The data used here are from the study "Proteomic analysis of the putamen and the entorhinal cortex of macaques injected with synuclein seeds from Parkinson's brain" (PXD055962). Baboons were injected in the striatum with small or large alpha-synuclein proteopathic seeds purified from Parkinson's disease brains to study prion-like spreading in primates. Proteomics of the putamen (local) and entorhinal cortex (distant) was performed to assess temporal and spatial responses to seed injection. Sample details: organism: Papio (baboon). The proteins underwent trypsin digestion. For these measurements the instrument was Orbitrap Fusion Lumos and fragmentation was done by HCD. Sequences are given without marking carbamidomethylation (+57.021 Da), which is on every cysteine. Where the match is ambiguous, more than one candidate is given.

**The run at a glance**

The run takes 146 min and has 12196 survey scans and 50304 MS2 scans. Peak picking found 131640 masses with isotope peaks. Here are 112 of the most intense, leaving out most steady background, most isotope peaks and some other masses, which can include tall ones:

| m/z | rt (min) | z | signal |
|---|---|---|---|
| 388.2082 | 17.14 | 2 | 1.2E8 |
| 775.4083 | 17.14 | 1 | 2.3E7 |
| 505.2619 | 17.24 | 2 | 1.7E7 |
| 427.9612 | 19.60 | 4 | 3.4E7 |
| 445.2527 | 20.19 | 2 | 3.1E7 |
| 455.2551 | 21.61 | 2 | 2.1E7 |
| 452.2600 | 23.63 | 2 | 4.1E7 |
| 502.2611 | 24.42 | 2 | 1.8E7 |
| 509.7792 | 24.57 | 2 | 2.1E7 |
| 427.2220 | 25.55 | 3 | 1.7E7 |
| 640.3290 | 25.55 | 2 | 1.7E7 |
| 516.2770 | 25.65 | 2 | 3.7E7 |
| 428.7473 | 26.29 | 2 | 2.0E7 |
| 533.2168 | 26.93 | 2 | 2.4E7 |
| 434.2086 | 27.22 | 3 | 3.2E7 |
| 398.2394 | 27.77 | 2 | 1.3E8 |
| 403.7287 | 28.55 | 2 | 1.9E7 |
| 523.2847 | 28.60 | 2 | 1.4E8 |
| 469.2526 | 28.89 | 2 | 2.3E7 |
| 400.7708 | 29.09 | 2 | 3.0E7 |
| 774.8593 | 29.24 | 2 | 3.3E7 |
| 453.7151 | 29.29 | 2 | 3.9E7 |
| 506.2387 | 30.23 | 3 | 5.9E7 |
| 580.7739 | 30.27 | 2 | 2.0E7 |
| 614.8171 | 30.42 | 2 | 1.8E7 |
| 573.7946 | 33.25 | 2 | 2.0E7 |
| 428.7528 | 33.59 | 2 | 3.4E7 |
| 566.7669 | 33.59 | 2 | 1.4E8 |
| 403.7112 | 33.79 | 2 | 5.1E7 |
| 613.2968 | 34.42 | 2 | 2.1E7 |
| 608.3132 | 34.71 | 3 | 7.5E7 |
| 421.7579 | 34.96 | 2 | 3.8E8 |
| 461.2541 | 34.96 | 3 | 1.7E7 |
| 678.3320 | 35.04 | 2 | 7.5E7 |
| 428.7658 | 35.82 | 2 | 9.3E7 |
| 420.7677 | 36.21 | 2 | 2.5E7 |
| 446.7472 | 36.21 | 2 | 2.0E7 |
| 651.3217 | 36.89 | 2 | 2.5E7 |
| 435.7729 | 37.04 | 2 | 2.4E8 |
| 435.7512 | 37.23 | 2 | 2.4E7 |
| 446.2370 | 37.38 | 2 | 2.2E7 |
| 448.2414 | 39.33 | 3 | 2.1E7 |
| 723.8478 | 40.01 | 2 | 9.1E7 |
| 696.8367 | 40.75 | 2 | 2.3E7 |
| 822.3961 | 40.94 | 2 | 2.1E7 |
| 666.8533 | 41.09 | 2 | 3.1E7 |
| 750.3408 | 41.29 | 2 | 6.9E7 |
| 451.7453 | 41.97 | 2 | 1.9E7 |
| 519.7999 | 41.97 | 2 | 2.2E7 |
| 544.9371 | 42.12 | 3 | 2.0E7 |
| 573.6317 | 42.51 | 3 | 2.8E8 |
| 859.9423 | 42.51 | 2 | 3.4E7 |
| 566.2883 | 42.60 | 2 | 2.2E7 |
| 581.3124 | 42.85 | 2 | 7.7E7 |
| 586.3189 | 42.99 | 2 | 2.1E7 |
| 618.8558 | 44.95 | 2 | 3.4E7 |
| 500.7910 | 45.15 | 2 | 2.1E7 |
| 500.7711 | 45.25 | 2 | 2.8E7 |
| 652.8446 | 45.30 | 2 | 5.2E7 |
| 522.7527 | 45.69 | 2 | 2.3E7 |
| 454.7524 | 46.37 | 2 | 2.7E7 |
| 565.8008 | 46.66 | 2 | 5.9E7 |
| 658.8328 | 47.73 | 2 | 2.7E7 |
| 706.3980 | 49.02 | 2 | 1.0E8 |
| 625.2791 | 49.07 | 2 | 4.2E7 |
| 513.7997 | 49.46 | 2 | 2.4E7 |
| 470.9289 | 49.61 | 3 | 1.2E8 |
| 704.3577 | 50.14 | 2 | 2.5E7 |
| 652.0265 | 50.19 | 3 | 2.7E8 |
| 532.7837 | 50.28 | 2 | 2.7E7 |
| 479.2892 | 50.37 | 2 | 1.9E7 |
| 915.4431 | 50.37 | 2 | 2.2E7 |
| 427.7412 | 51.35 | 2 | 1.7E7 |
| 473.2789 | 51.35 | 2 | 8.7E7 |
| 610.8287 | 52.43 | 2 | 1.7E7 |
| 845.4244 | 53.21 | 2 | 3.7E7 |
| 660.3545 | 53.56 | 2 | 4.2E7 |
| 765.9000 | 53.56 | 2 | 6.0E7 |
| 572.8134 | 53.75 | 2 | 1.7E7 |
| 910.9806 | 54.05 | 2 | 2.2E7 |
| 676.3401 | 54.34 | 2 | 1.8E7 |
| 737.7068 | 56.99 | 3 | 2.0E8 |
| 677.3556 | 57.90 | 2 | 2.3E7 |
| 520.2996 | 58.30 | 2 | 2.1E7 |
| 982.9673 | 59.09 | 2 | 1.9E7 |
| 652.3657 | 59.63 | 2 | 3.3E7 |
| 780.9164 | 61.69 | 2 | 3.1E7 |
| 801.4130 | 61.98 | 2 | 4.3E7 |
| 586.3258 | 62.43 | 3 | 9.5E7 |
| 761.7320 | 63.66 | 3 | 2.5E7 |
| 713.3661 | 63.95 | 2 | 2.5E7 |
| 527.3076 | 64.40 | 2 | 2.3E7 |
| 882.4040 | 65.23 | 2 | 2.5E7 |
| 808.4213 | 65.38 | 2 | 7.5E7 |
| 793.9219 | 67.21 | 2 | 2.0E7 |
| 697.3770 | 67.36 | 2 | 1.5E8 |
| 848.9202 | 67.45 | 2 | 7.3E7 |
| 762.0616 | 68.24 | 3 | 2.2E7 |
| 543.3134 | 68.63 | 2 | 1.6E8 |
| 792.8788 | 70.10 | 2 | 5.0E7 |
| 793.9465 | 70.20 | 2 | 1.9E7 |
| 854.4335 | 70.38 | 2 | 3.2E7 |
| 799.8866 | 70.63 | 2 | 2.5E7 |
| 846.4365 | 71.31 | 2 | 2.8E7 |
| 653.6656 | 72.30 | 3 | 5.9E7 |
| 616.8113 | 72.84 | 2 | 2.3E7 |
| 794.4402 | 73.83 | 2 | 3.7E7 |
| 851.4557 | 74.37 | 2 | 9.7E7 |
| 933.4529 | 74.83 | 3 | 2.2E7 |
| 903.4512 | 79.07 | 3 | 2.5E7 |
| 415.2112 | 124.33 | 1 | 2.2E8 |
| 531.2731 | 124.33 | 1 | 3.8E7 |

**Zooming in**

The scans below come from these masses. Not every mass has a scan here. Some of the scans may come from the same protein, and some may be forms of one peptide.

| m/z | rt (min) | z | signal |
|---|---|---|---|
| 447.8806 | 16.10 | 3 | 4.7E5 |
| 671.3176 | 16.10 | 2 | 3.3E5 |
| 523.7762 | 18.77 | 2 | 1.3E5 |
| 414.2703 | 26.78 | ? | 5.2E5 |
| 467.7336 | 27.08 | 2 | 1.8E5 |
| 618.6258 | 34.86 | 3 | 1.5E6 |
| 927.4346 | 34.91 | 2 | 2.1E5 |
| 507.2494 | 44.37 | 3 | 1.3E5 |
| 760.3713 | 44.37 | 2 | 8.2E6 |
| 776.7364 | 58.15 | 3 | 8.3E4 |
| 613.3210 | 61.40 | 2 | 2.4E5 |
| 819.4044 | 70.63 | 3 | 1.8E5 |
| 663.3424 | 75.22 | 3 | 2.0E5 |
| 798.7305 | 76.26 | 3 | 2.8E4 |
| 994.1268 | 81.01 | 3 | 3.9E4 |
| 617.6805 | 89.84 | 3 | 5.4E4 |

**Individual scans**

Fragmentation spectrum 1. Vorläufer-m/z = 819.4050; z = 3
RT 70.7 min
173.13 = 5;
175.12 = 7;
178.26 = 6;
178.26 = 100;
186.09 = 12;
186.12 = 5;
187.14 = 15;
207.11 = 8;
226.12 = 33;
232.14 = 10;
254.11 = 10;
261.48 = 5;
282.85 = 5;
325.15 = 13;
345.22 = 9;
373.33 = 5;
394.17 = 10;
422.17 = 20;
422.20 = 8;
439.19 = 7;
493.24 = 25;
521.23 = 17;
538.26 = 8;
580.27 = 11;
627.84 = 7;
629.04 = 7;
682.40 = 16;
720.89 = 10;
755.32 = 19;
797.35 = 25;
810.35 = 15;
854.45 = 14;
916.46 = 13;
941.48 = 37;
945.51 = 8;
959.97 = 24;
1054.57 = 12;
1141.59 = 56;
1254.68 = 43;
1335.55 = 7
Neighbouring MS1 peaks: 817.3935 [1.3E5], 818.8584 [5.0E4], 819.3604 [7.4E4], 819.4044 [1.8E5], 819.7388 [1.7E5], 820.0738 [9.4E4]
Peptide: D[-18.0106]GVANVSFEDSVISLSGDHSIIGR
Estimated probability: 0.85
Not ruled out: -
From: Superoxide dismutase [Cu-Zn] (SOD1, A0A096NQK0, Papio anubis)
Marked peaks:
m/z 1141.59: y11
m/z 1254.68: y12
m/z 941.48: y9
m/z 226.12: a3
m/z 959.97: y18++
m/z 422.17: b5-NH3
m/z 521.23: b6-NH3
m/z 682.40: y6
m/z 854.45: y8
m/z 325.15: b4
m/z 916.46: y17++
m/z 186.09: internal-AN
m/z 1054.57: y10
m/z 254.11: b3
m/z 232.14: y2
m/z 720.89: y14++
m/z 345.22: y3
m/z 538.26: b6
m/z 175.12: y1
m/z 627.84: y12++
m/z 439.19: b5

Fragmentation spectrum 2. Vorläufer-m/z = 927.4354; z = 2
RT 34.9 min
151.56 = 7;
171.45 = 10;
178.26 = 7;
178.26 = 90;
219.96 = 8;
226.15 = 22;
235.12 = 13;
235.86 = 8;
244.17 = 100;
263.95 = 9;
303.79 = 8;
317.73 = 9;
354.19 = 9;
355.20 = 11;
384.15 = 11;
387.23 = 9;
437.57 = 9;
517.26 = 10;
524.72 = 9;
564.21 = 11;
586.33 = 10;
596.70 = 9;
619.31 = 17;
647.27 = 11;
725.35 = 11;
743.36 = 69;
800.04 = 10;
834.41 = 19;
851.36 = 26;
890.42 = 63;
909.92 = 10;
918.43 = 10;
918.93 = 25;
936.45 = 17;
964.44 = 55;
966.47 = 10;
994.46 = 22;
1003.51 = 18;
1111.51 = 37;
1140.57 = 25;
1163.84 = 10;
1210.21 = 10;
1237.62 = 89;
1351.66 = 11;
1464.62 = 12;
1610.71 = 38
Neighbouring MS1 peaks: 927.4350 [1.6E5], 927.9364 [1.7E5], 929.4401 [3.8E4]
Peptide: GEGGTTNPHIFPEGSEPK
Estimated probability: 0.99
Not ruled out: -
From: Ubiquitin thioesterase (OTUB1, A0A2I3M9H8, Papio anubis)
Marked peaks:
m/z 244.17: y2
m/z 1237.62: y11
m/z 743.36: y7
m/z 890.42: y8
m/z 964.44: b10
m/z 1610.71: b16
m/z 1111.51: b11
m/z 851.36: b9
m/z 918.93: precursor-NH3++
m/z 1140.57: y10
m/z 226.15: y2-H2O
m/z 834.41: y16++
m/z 1003.51: y9
m/z 936.45: a10
m/z 619.31: y11++
m/z 235.12: internal-PH
m/z 384.15: b5-H2O
m/z 1351.66: y12
m/z 725.35: y7-H2O
m/z 355.20: y3-H2O
m/z 517.26: y5
m/z 918.43: precursor-H2O++

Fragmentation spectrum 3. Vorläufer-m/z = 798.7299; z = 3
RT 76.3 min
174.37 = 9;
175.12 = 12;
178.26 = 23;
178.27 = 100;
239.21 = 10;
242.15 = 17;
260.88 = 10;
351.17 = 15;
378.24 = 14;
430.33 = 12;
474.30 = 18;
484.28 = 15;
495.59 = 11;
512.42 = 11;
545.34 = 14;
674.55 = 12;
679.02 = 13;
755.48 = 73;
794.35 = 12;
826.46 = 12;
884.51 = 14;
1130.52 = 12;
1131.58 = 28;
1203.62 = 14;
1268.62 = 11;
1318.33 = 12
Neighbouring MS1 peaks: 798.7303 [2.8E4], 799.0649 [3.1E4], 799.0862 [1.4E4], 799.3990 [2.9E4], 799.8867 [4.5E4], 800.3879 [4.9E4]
Peptide: LQLEYCNLSAASCEPLASVLR
Estimated probability: 0.90
Not ruled out: -
From: Ribonuclease inhibitor (RNH1, A0A096N7M0, Papio anubis)
Marked peaks:
m/z 755.48: y7
m/z 1131.58: y10
m/z 474.30: y4
m/z 242.15: b2
m/z 484.28: b4
m/z 884.51: y8
m/z 378.24: y7++
m/z 545.34: y5
m/z 175.12: y1

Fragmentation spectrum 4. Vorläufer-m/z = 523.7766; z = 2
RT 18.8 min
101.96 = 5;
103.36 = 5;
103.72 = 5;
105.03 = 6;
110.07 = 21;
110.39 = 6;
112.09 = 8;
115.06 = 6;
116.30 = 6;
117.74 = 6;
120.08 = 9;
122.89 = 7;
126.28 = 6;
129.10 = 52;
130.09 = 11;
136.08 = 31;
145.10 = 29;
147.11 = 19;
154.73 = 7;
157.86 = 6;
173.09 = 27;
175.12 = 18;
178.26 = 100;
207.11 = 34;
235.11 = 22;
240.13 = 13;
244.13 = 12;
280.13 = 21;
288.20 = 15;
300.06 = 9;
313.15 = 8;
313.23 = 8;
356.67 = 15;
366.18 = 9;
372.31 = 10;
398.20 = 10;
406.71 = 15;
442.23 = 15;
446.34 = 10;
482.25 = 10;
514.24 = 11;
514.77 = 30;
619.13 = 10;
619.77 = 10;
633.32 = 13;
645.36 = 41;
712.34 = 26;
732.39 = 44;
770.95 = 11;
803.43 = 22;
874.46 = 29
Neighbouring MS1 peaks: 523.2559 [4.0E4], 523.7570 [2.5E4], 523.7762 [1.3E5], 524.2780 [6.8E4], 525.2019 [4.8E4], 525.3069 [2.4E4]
Peptide: TAASAPTNVSK
Estimated probability: 0.90
Not ruled out: -
From: RALBP1 associated Eps domain containing 1 (REPS1, A0A2I3M7A2, Papio anubis)
Marked peaks:
m/z 129.10: y1-H2O
m/z 645.36: y6
m/z 514.77: precursor-H2O++
m/z 874.46: y9
m/z 145.10: a2
m/z 173.09: b2
m/z 803.43: y8
m/z 147.11: y1
m/z 244.13: b3
m/z 130.09: y1-NH3
m/z 313.15: b4-H2O

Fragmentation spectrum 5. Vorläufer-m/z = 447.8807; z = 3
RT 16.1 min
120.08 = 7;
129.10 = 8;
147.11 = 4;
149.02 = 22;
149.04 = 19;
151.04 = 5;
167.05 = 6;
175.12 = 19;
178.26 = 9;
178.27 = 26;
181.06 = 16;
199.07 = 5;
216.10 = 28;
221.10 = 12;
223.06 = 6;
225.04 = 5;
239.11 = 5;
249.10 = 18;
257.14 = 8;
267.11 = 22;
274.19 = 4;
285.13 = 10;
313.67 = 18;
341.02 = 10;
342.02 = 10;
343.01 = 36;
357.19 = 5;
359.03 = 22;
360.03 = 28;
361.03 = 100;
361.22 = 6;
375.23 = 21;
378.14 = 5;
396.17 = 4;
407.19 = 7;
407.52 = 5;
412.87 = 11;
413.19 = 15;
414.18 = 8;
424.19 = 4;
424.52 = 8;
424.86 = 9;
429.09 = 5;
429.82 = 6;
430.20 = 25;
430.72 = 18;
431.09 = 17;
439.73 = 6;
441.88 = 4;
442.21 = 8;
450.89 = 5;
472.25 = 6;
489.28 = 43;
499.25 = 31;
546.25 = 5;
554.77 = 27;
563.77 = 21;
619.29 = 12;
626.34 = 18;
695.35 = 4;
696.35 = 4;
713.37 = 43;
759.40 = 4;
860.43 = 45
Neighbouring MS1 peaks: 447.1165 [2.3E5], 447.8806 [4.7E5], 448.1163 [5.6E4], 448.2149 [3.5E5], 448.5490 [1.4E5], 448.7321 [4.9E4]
Peptide: SQEHFSHNTVR
Estimated probability: 0.99
Not ruled out: -
From: Serine/threonine-protein phosphatase (PPP3CB, A0A2I3LGU2, Papio anubis)
Marked peaks:
m/z 860.43: y7
m/z 489.28: y4
m/z 713.37: y6
m/z 499.25: y8++
m/z 216.10: b2
m/z 554.77: y9-H2O++
m/z 267.11: internal-EH
m/z 563.77: y9++
m/z 375.23: y3
m/z 175.12: y1
m/z 430.72: y7++
m/z 249.10: internal-EH-H2O
m/z 313.67: y5++
m/z 626.34: y5
m/z 619.29: y10-NH3++
m/z 285.13: internal-HF
m/z 257.14: internal-HF-CO
m/z 414.18: internal-EHF
m/z 442.21: precursor-NH3+++
m/z 120.08: F immonium
m/z 472.25: y4-NH3
m/z 199.07: b2-NH3
m/z 357.19: y6++
m/z 239.11: internal-EH-CO
m/z 274.19: y2
m/z 396.17: internal-EHF-H2O
m/z 441.88: precursor-H2O+++
m/z 695.35: y6-H2O
m/z 696.35: y6-NH3

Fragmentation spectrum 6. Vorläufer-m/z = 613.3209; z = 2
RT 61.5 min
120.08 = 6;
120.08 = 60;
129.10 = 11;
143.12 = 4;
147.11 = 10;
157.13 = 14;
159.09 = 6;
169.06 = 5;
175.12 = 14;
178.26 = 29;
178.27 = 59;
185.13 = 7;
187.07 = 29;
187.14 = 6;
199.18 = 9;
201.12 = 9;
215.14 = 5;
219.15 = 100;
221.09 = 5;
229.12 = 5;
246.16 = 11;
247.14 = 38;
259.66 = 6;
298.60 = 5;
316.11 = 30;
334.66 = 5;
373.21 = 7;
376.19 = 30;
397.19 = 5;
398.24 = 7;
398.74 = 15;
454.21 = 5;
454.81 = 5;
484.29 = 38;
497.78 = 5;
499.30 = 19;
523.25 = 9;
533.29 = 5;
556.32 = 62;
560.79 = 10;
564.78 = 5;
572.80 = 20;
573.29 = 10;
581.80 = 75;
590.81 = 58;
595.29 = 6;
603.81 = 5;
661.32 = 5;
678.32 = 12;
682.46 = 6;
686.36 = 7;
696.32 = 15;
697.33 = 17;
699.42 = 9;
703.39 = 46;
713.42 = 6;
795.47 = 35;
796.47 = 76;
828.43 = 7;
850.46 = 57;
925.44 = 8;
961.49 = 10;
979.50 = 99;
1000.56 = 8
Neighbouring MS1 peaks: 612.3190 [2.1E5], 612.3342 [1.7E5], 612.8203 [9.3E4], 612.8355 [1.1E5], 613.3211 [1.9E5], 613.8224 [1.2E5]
Peptide: FVEFFGPGVAR
Estimated probability: 0.99
Not ruled out: -
From: Cytoplasmic aconitate hydratase (ACO1, A0A096P1E0, Papio anubis)
Marked peaks:
m/z 219.15: a2
m/z 979.50: y9
m/z 556.32: y6
m/z 120.08: F immonium
m/z 850.46: y8
m/z 703.39: y7
m/z 247.14: b2
m/z 376.19: b3
m/z 499.30: y5
m/z 175.12: y1
m/z 246.16: y2
m/z 961.49: y9-H2O
m/z 523.25: b4
m/z 201.12: internal-VE-CO
m/z 686.36: y7-NH3
m/z 229.12: internal-VE

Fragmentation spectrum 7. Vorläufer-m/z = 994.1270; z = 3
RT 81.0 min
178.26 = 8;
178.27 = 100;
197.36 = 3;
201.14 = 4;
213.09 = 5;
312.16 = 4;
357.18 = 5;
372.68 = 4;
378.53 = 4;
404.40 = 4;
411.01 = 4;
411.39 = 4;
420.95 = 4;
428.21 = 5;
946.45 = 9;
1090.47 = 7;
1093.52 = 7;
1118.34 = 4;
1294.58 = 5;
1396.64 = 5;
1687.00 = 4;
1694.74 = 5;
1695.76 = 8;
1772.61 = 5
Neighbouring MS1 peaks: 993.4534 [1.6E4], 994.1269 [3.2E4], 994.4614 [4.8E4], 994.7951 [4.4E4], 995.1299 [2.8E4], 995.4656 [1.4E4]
Peptide: NLEAPYIPDVSSPSDTSNFDVDDDVLR
Estimated probability: 0.90
Not ruled out: -
From: non-specific serine/threonine protein kinase (CDC42BPB, A0A096NJX0, Papio anubis)
Marked peaks:
m/z 946.45: y8
m/z 1695.76: y15 isotope
m/z 1093.52: y9
m/z 1090.47: y20++
m/z 357.18: b3
m/z 1694.74: y15
m/z 1294.58: y11
m/z 428.21: b4
m/z 312.16: internal-PDV

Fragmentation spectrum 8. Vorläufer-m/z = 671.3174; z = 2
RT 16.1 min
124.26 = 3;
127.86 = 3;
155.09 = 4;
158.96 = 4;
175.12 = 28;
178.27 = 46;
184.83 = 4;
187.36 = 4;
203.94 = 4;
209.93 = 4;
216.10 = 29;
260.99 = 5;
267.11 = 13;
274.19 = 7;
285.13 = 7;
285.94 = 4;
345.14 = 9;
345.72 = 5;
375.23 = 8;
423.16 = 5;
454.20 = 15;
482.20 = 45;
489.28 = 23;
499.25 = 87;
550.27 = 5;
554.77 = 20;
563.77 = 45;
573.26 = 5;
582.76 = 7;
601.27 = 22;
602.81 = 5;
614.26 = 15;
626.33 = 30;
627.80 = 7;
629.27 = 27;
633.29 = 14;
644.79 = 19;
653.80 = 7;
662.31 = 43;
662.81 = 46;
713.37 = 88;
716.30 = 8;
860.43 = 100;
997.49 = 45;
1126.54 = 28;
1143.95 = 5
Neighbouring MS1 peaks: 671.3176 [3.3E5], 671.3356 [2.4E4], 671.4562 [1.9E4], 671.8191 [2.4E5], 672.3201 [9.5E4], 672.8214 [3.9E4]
Same neutral mass as scan 5, in a different charge state and at about the same time. Shared peaks include scan 5's y2, y3, y4, y5, y6, y7, y8++ and y9++.
Peptide: SQEHFSHNTVR
Estimated probability: 0.99
Not ruled out: -
From: Serine/threonine-protein phosphatase (PPP3CB, A0A2I3LGU2, Papio anubis)
Marked peaks:
m/z 860.43: y7
m/z 713.37: y6
m/z 499.25: y8++
m/z 662.81: precursor-NH3++
m/z 482.20: b4
m/z 563.77: y9++
m/z 997.49: y8
m/z 662.31: precursor-H2O++
m/z 626.33: y5
m/z 216.10: b2
m/z 175.12: y1
m/z 1126.54: y9
m/z 629.27: b5
m/z 489.28: y4
m/z 601.27: a5
m/z 554.77: y9-H2O++
m/z 454.20: a4
m/z 267.11: internal-EH
m/z 345.14: b3
m/z 716.30: b6
m/z 375.23: y3
m/z 285.13: internal-HF
m/z 627.80: y10++
m/z 274.19: y2

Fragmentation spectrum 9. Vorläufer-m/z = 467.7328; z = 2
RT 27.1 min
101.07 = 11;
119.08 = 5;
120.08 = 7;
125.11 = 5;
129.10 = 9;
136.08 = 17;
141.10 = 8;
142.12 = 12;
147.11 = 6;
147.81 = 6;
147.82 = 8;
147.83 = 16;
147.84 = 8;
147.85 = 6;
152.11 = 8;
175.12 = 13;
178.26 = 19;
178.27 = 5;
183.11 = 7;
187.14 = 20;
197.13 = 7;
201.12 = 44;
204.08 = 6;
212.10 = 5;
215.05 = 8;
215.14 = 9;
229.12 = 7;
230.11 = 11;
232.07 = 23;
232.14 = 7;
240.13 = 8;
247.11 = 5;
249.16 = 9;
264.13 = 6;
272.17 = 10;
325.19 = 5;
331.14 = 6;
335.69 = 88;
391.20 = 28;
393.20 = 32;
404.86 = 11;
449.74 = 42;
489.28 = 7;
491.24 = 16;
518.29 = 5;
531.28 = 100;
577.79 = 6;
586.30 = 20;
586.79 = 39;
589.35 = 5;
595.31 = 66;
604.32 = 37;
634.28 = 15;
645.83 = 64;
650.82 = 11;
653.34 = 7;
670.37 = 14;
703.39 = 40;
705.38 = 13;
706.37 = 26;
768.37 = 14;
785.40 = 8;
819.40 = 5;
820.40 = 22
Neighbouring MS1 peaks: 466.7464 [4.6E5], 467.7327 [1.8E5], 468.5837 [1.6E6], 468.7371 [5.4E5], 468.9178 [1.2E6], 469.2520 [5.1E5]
Peptide: ACVIMQGR
Estimated probability: 0.90
Not ruled out: -
From: Purine nucleoside phosphorylase (PNP, A0A096NNL8, Papio anubis)
Marked peaks:
m/z 703.39: y6
m/z 604.32: y5
m/z 232.07: b2
m/z 491.24: y4
m/z 175.12: y1
m/z 101.07: Q immonium
m/z 232.14: y2
m/z 204.08: a2
m/z 331.14: b3

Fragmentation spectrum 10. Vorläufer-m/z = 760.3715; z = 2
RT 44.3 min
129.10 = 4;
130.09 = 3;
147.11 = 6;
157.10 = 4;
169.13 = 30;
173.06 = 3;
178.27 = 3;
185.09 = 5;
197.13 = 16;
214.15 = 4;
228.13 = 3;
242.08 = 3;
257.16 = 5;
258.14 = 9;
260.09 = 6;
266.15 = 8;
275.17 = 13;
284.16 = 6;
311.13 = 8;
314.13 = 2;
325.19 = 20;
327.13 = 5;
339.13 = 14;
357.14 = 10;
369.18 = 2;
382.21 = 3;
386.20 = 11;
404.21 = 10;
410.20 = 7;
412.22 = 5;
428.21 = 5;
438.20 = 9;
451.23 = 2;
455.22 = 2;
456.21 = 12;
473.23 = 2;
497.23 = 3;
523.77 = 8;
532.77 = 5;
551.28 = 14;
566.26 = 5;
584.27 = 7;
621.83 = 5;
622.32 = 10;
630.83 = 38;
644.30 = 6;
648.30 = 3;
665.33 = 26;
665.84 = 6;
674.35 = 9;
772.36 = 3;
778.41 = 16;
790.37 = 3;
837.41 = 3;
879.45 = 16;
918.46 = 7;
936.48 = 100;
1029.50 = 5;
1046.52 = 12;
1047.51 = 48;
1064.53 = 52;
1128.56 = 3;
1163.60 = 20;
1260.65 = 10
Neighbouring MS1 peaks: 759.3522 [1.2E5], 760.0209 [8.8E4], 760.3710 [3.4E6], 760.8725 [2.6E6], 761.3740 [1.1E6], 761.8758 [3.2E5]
Peptide: GDSPVQGTINFEQK
Estimated probability: 0.99
Not ruled out: -
From: Superoxide dismutase [Cu-Zn] (SOD1, A0A096NQK0, Papio anubis)
Marked peaks:
m/z 936.48: y8
m/z 1064.53: y9
m/z 1047.51: y9-NH3
m/z 630.83: y11++
m/z 169.13: internal-PV-CO
m/z 665.33: y5
m/z 325.19: internal-PVQ
m/z 1163.60: y10
m/z 879.45: y7
m/z 197.13: internal-PV
m/z 778.41: y6
m/z 551.28: y4
m/z 339.13: b4-H2O
m/z 275.17: y2
m/z 1046.52: y9-H2O
m/z 456.21: b5
m/z 386.20: y3-H2O
m/z 1260.65: y11
m/z 357.14: b4
m/z 404.21: y3
m/z 622.32: y11-NH3++
m/z 674.35: y12++
m/z 438.20: b5-H2O
m/z 258.14: y2-NH3
m/z 266.15: internal-SPV-H2O
m/z 523.77: y9-H2O++
m/z 584.27: b6
m/z 918.46: y8-H2O
m/z 665.84: y12-NH3++
m/z 147.11: y1
m/z 260.09: b3
m/z 284.16: internal-SPV
m/z 257.16: y2-H2O
m/z 532.77: y9++
m/z 566.26: b6-H2O
m/z 621.83: y11-H2O++
m/z 185.09: internal-SP
m/z 412.22: internal-SPVQ
m/z 428.21: a5
m/z 157.10: internal-SP-CO
m/z 129.10: y1-H2O
m/z 648.30: y5-NH3
m/z 173.06: b2
m/z 130.09: y1-NH3
m/z 382.21: internal-PVQG
m/z 242.08: b3-H2O
m/z 228.13: internal-VQ
m/z 837.41: b9-H2O

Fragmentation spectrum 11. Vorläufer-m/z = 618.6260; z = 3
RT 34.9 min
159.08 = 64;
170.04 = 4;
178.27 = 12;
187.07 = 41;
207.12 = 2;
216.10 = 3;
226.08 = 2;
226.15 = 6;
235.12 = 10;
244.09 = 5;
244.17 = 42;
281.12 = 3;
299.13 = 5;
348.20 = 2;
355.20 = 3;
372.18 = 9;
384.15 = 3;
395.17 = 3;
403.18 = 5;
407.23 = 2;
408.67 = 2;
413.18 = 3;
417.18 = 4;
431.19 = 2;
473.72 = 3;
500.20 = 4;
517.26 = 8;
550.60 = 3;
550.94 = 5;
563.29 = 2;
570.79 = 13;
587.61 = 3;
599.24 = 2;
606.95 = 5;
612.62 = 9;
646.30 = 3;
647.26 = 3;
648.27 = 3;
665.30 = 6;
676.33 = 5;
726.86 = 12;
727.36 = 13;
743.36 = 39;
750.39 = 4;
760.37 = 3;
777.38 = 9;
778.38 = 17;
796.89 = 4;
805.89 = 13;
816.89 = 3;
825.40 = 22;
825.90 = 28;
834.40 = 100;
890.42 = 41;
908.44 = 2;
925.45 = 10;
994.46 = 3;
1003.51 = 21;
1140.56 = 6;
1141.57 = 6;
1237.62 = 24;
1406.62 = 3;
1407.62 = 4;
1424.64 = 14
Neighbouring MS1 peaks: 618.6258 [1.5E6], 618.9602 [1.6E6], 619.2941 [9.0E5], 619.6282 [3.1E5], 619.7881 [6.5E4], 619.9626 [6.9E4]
The same neutral mass as scan 2, at another charge and at about the same time. Recurring here: scan 2's y2, y5, y7, y8, y9, y10, y11 and y16++.
Peptide: GEGGTTNPHIFPEGSEPK
Estimated probability: 0.99
Not ruled out: -
From: Ubiquitin thioesterase (OTUB1, A0A2I3M9H8, Papio anubis)
Marked peaks:
m/z 834.40: y16++
m/z 159.08: a2
m/z 244.17: y2
m/z 187.07: b2
m/z 890.42: y8
m/z 743.36: y7
m/z 825.90: y16-NH3++
m/z 1237.62: y11
m/z 825.40: y16-H2O++
m/z 1003.51: y9
m/z 805.89: y15++
m/z 570.79: y10++
m/z 727.36: y13++ isotope
m/z 726.86: y13++
m/z 235.12: internal-PH
m/z 777.38: y14++
m/z 372.18: y7++
m/z 612.62: precursor-H2O+++
m/z 517.26: y5
m/z 226.15: y2-H2O
m/z 1141.57: y10 isotope
m/z 1140.56: y10
m/z 676.33: y12++
m/z 244.09: b3
m/z 417.18: b9-H2O++
m/z 500.20: internal-PEGSE
m/z 796.89: y15-H2O++
m/z 216.10: a3
m/z 473.72: b10-H2O++
m/z 355.20: y3-H2O
m/z 646.30: y6
m/z 384.15: b5-H2O
m/z 348.20: internal-PHI
m/z 207.12: internal-PH-CO
m/z 431.19: internal-FPEG
m/z 599.24: b7-H2O
m/z 226.08: b3-H2O

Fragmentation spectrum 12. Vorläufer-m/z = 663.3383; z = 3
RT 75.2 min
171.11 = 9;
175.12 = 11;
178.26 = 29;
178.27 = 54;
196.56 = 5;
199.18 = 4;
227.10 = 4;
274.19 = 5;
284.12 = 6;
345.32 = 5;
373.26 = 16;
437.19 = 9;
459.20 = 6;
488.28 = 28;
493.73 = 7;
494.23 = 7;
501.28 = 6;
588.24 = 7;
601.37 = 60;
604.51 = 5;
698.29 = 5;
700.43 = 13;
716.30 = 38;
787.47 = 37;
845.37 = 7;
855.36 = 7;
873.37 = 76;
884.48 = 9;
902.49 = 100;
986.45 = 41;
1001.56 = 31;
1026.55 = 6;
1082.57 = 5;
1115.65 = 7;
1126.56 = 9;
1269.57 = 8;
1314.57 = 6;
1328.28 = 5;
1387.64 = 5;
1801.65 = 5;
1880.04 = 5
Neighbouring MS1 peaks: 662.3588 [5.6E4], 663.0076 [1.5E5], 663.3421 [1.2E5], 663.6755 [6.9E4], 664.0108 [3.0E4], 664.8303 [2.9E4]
Peptide: YGTTVEEEKNHVLEIAR
Estimated probability: 0.90
Not ruled out: -
From: Teneurin-1 (TENM1, A0A096MYW0, Papio anubis)
Marked peaks:
m/z 601.37: y5
m/z 488.28: y4
m/z 700.43: y6
m/z 175.12: y1
m/z 1387.64: b12

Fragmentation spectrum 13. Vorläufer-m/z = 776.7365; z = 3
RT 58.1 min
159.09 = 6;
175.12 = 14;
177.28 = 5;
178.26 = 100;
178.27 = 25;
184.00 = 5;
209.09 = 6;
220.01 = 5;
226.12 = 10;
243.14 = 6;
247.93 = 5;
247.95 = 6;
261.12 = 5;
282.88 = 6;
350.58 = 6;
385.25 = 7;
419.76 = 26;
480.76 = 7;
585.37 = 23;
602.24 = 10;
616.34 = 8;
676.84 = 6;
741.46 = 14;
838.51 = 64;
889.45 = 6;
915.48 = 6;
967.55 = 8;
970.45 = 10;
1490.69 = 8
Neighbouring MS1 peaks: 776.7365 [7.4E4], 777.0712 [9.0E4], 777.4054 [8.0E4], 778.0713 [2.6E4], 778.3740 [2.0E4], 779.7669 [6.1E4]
Peptide: NKPYISWPSSGGSEPGVTVPLR
Estimated probability: 0.90
Not ruled out: -
From: non-specific serine/threonine protein kinase (CDC42BPB, A0A096NJX0, Papio anubis)
Marked peaks:
m/z 838.51: y8
m/z 419.76: y8++
m/z 585.37: y5
m/z 741.46: y7
m/z 175.12: y1
m/z 226.12: b2-NH3
m/z 967.55: y9
m/z 616.34: b5
m/z 1490.69: b14
m/z 385.25: y3
m/z 889.45: b7
m/z 243.14: b2
m/z 159.09: W immonium
m/z 261.12: internal-PY

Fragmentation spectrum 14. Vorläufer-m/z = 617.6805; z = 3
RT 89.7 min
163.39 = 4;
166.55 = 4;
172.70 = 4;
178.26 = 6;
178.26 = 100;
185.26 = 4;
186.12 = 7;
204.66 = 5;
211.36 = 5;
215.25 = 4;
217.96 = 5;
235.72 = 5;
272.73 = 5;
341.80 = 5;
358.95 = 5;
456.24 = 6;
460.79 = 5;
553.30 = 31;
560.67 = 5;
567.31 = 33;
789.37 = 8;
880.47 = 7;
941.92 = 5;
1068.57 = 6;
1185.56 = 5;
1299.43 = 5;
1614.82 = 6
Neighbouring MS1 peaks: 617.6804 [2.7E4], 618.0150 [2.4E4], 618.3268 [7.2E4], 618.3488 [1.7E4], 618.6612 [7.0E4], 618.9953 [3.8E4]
Peptide: LEQLVSILMASIPPPDK
Estimated probability: 0.60
Not ruled out: -
From: Purine nucleoside phosphorylase (PNP, A0A096NNL8, Papio anubis), if the peptide is right
Marked peaks:
m/z 553.30: y5
m/z 456.24: y4
m/z 1068.57: y10

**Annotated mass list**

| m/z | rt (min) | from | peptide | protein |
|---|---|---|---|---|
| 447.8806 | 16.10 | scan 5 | SQEHFSHNTVR | PPP3CB |
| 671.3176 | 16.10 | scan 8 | SQEHFSHNTVR | PPP3CB |
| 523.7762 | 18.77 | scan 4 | TAASAPTNVSK | REPS1 |
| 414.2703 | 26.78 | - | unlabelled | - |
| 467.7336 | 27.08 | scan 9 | ACVIMQGR | PNP |
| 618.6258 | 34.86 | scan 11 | GEGGTTNPHIFPEGSEPK | OTUB1 |
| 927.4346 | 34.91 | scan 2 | GEGGTTNPHIFPEGSEPK | OTUB1 |
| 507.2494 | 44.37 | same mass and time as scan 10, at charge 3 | GDSPVQGTINFEQK | SOD1 |
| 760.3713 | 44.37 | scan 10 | GDSPVQGTINFEQK | SOD1 |
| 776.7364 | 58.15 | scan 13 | NKPYISWPSSGGSEPGVTVPLR | CDC42BPB |
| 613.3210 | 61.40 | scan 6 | FVEFFGPGVAR | ACO1 |
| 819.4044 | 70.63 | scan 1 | D[-18.0106]GVANVSFEDSVISLSGDHSIIGR | SOD1 |
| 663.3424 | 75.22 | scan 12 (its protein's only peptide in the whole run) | YGTTVEEEKNHVLEIAR | TENM1 (rests on one peptide) |
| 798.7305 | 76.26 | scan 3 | LQLEYCNLSAASCEPLASVLR | RNH1 |
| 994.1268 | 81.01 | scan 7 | NLEAPYIPDVSSPSDTSNFDVDDDVLR | CDC42BPB |
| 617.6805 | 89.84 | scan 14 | LEQLVSILMASIPPPDK (uncertain) | PNP, if the peptide is right |

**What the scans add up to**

- Scans 1 and 10: 2 peptides of Superoxide dismutase [Cu-Zn] (SOD1, A0A096NQK0, Papio anubis). These scans cover residues 11-24 and 93-116 of its 154 residues.
- Scans 7 and 13: 2 peptides of non-specific serine/threonine protein kinase (CDC42BPB, A0A096NJX0, Papio anubis). These scans cover residues 352-378 and 1507-1528 of its 1583 residues.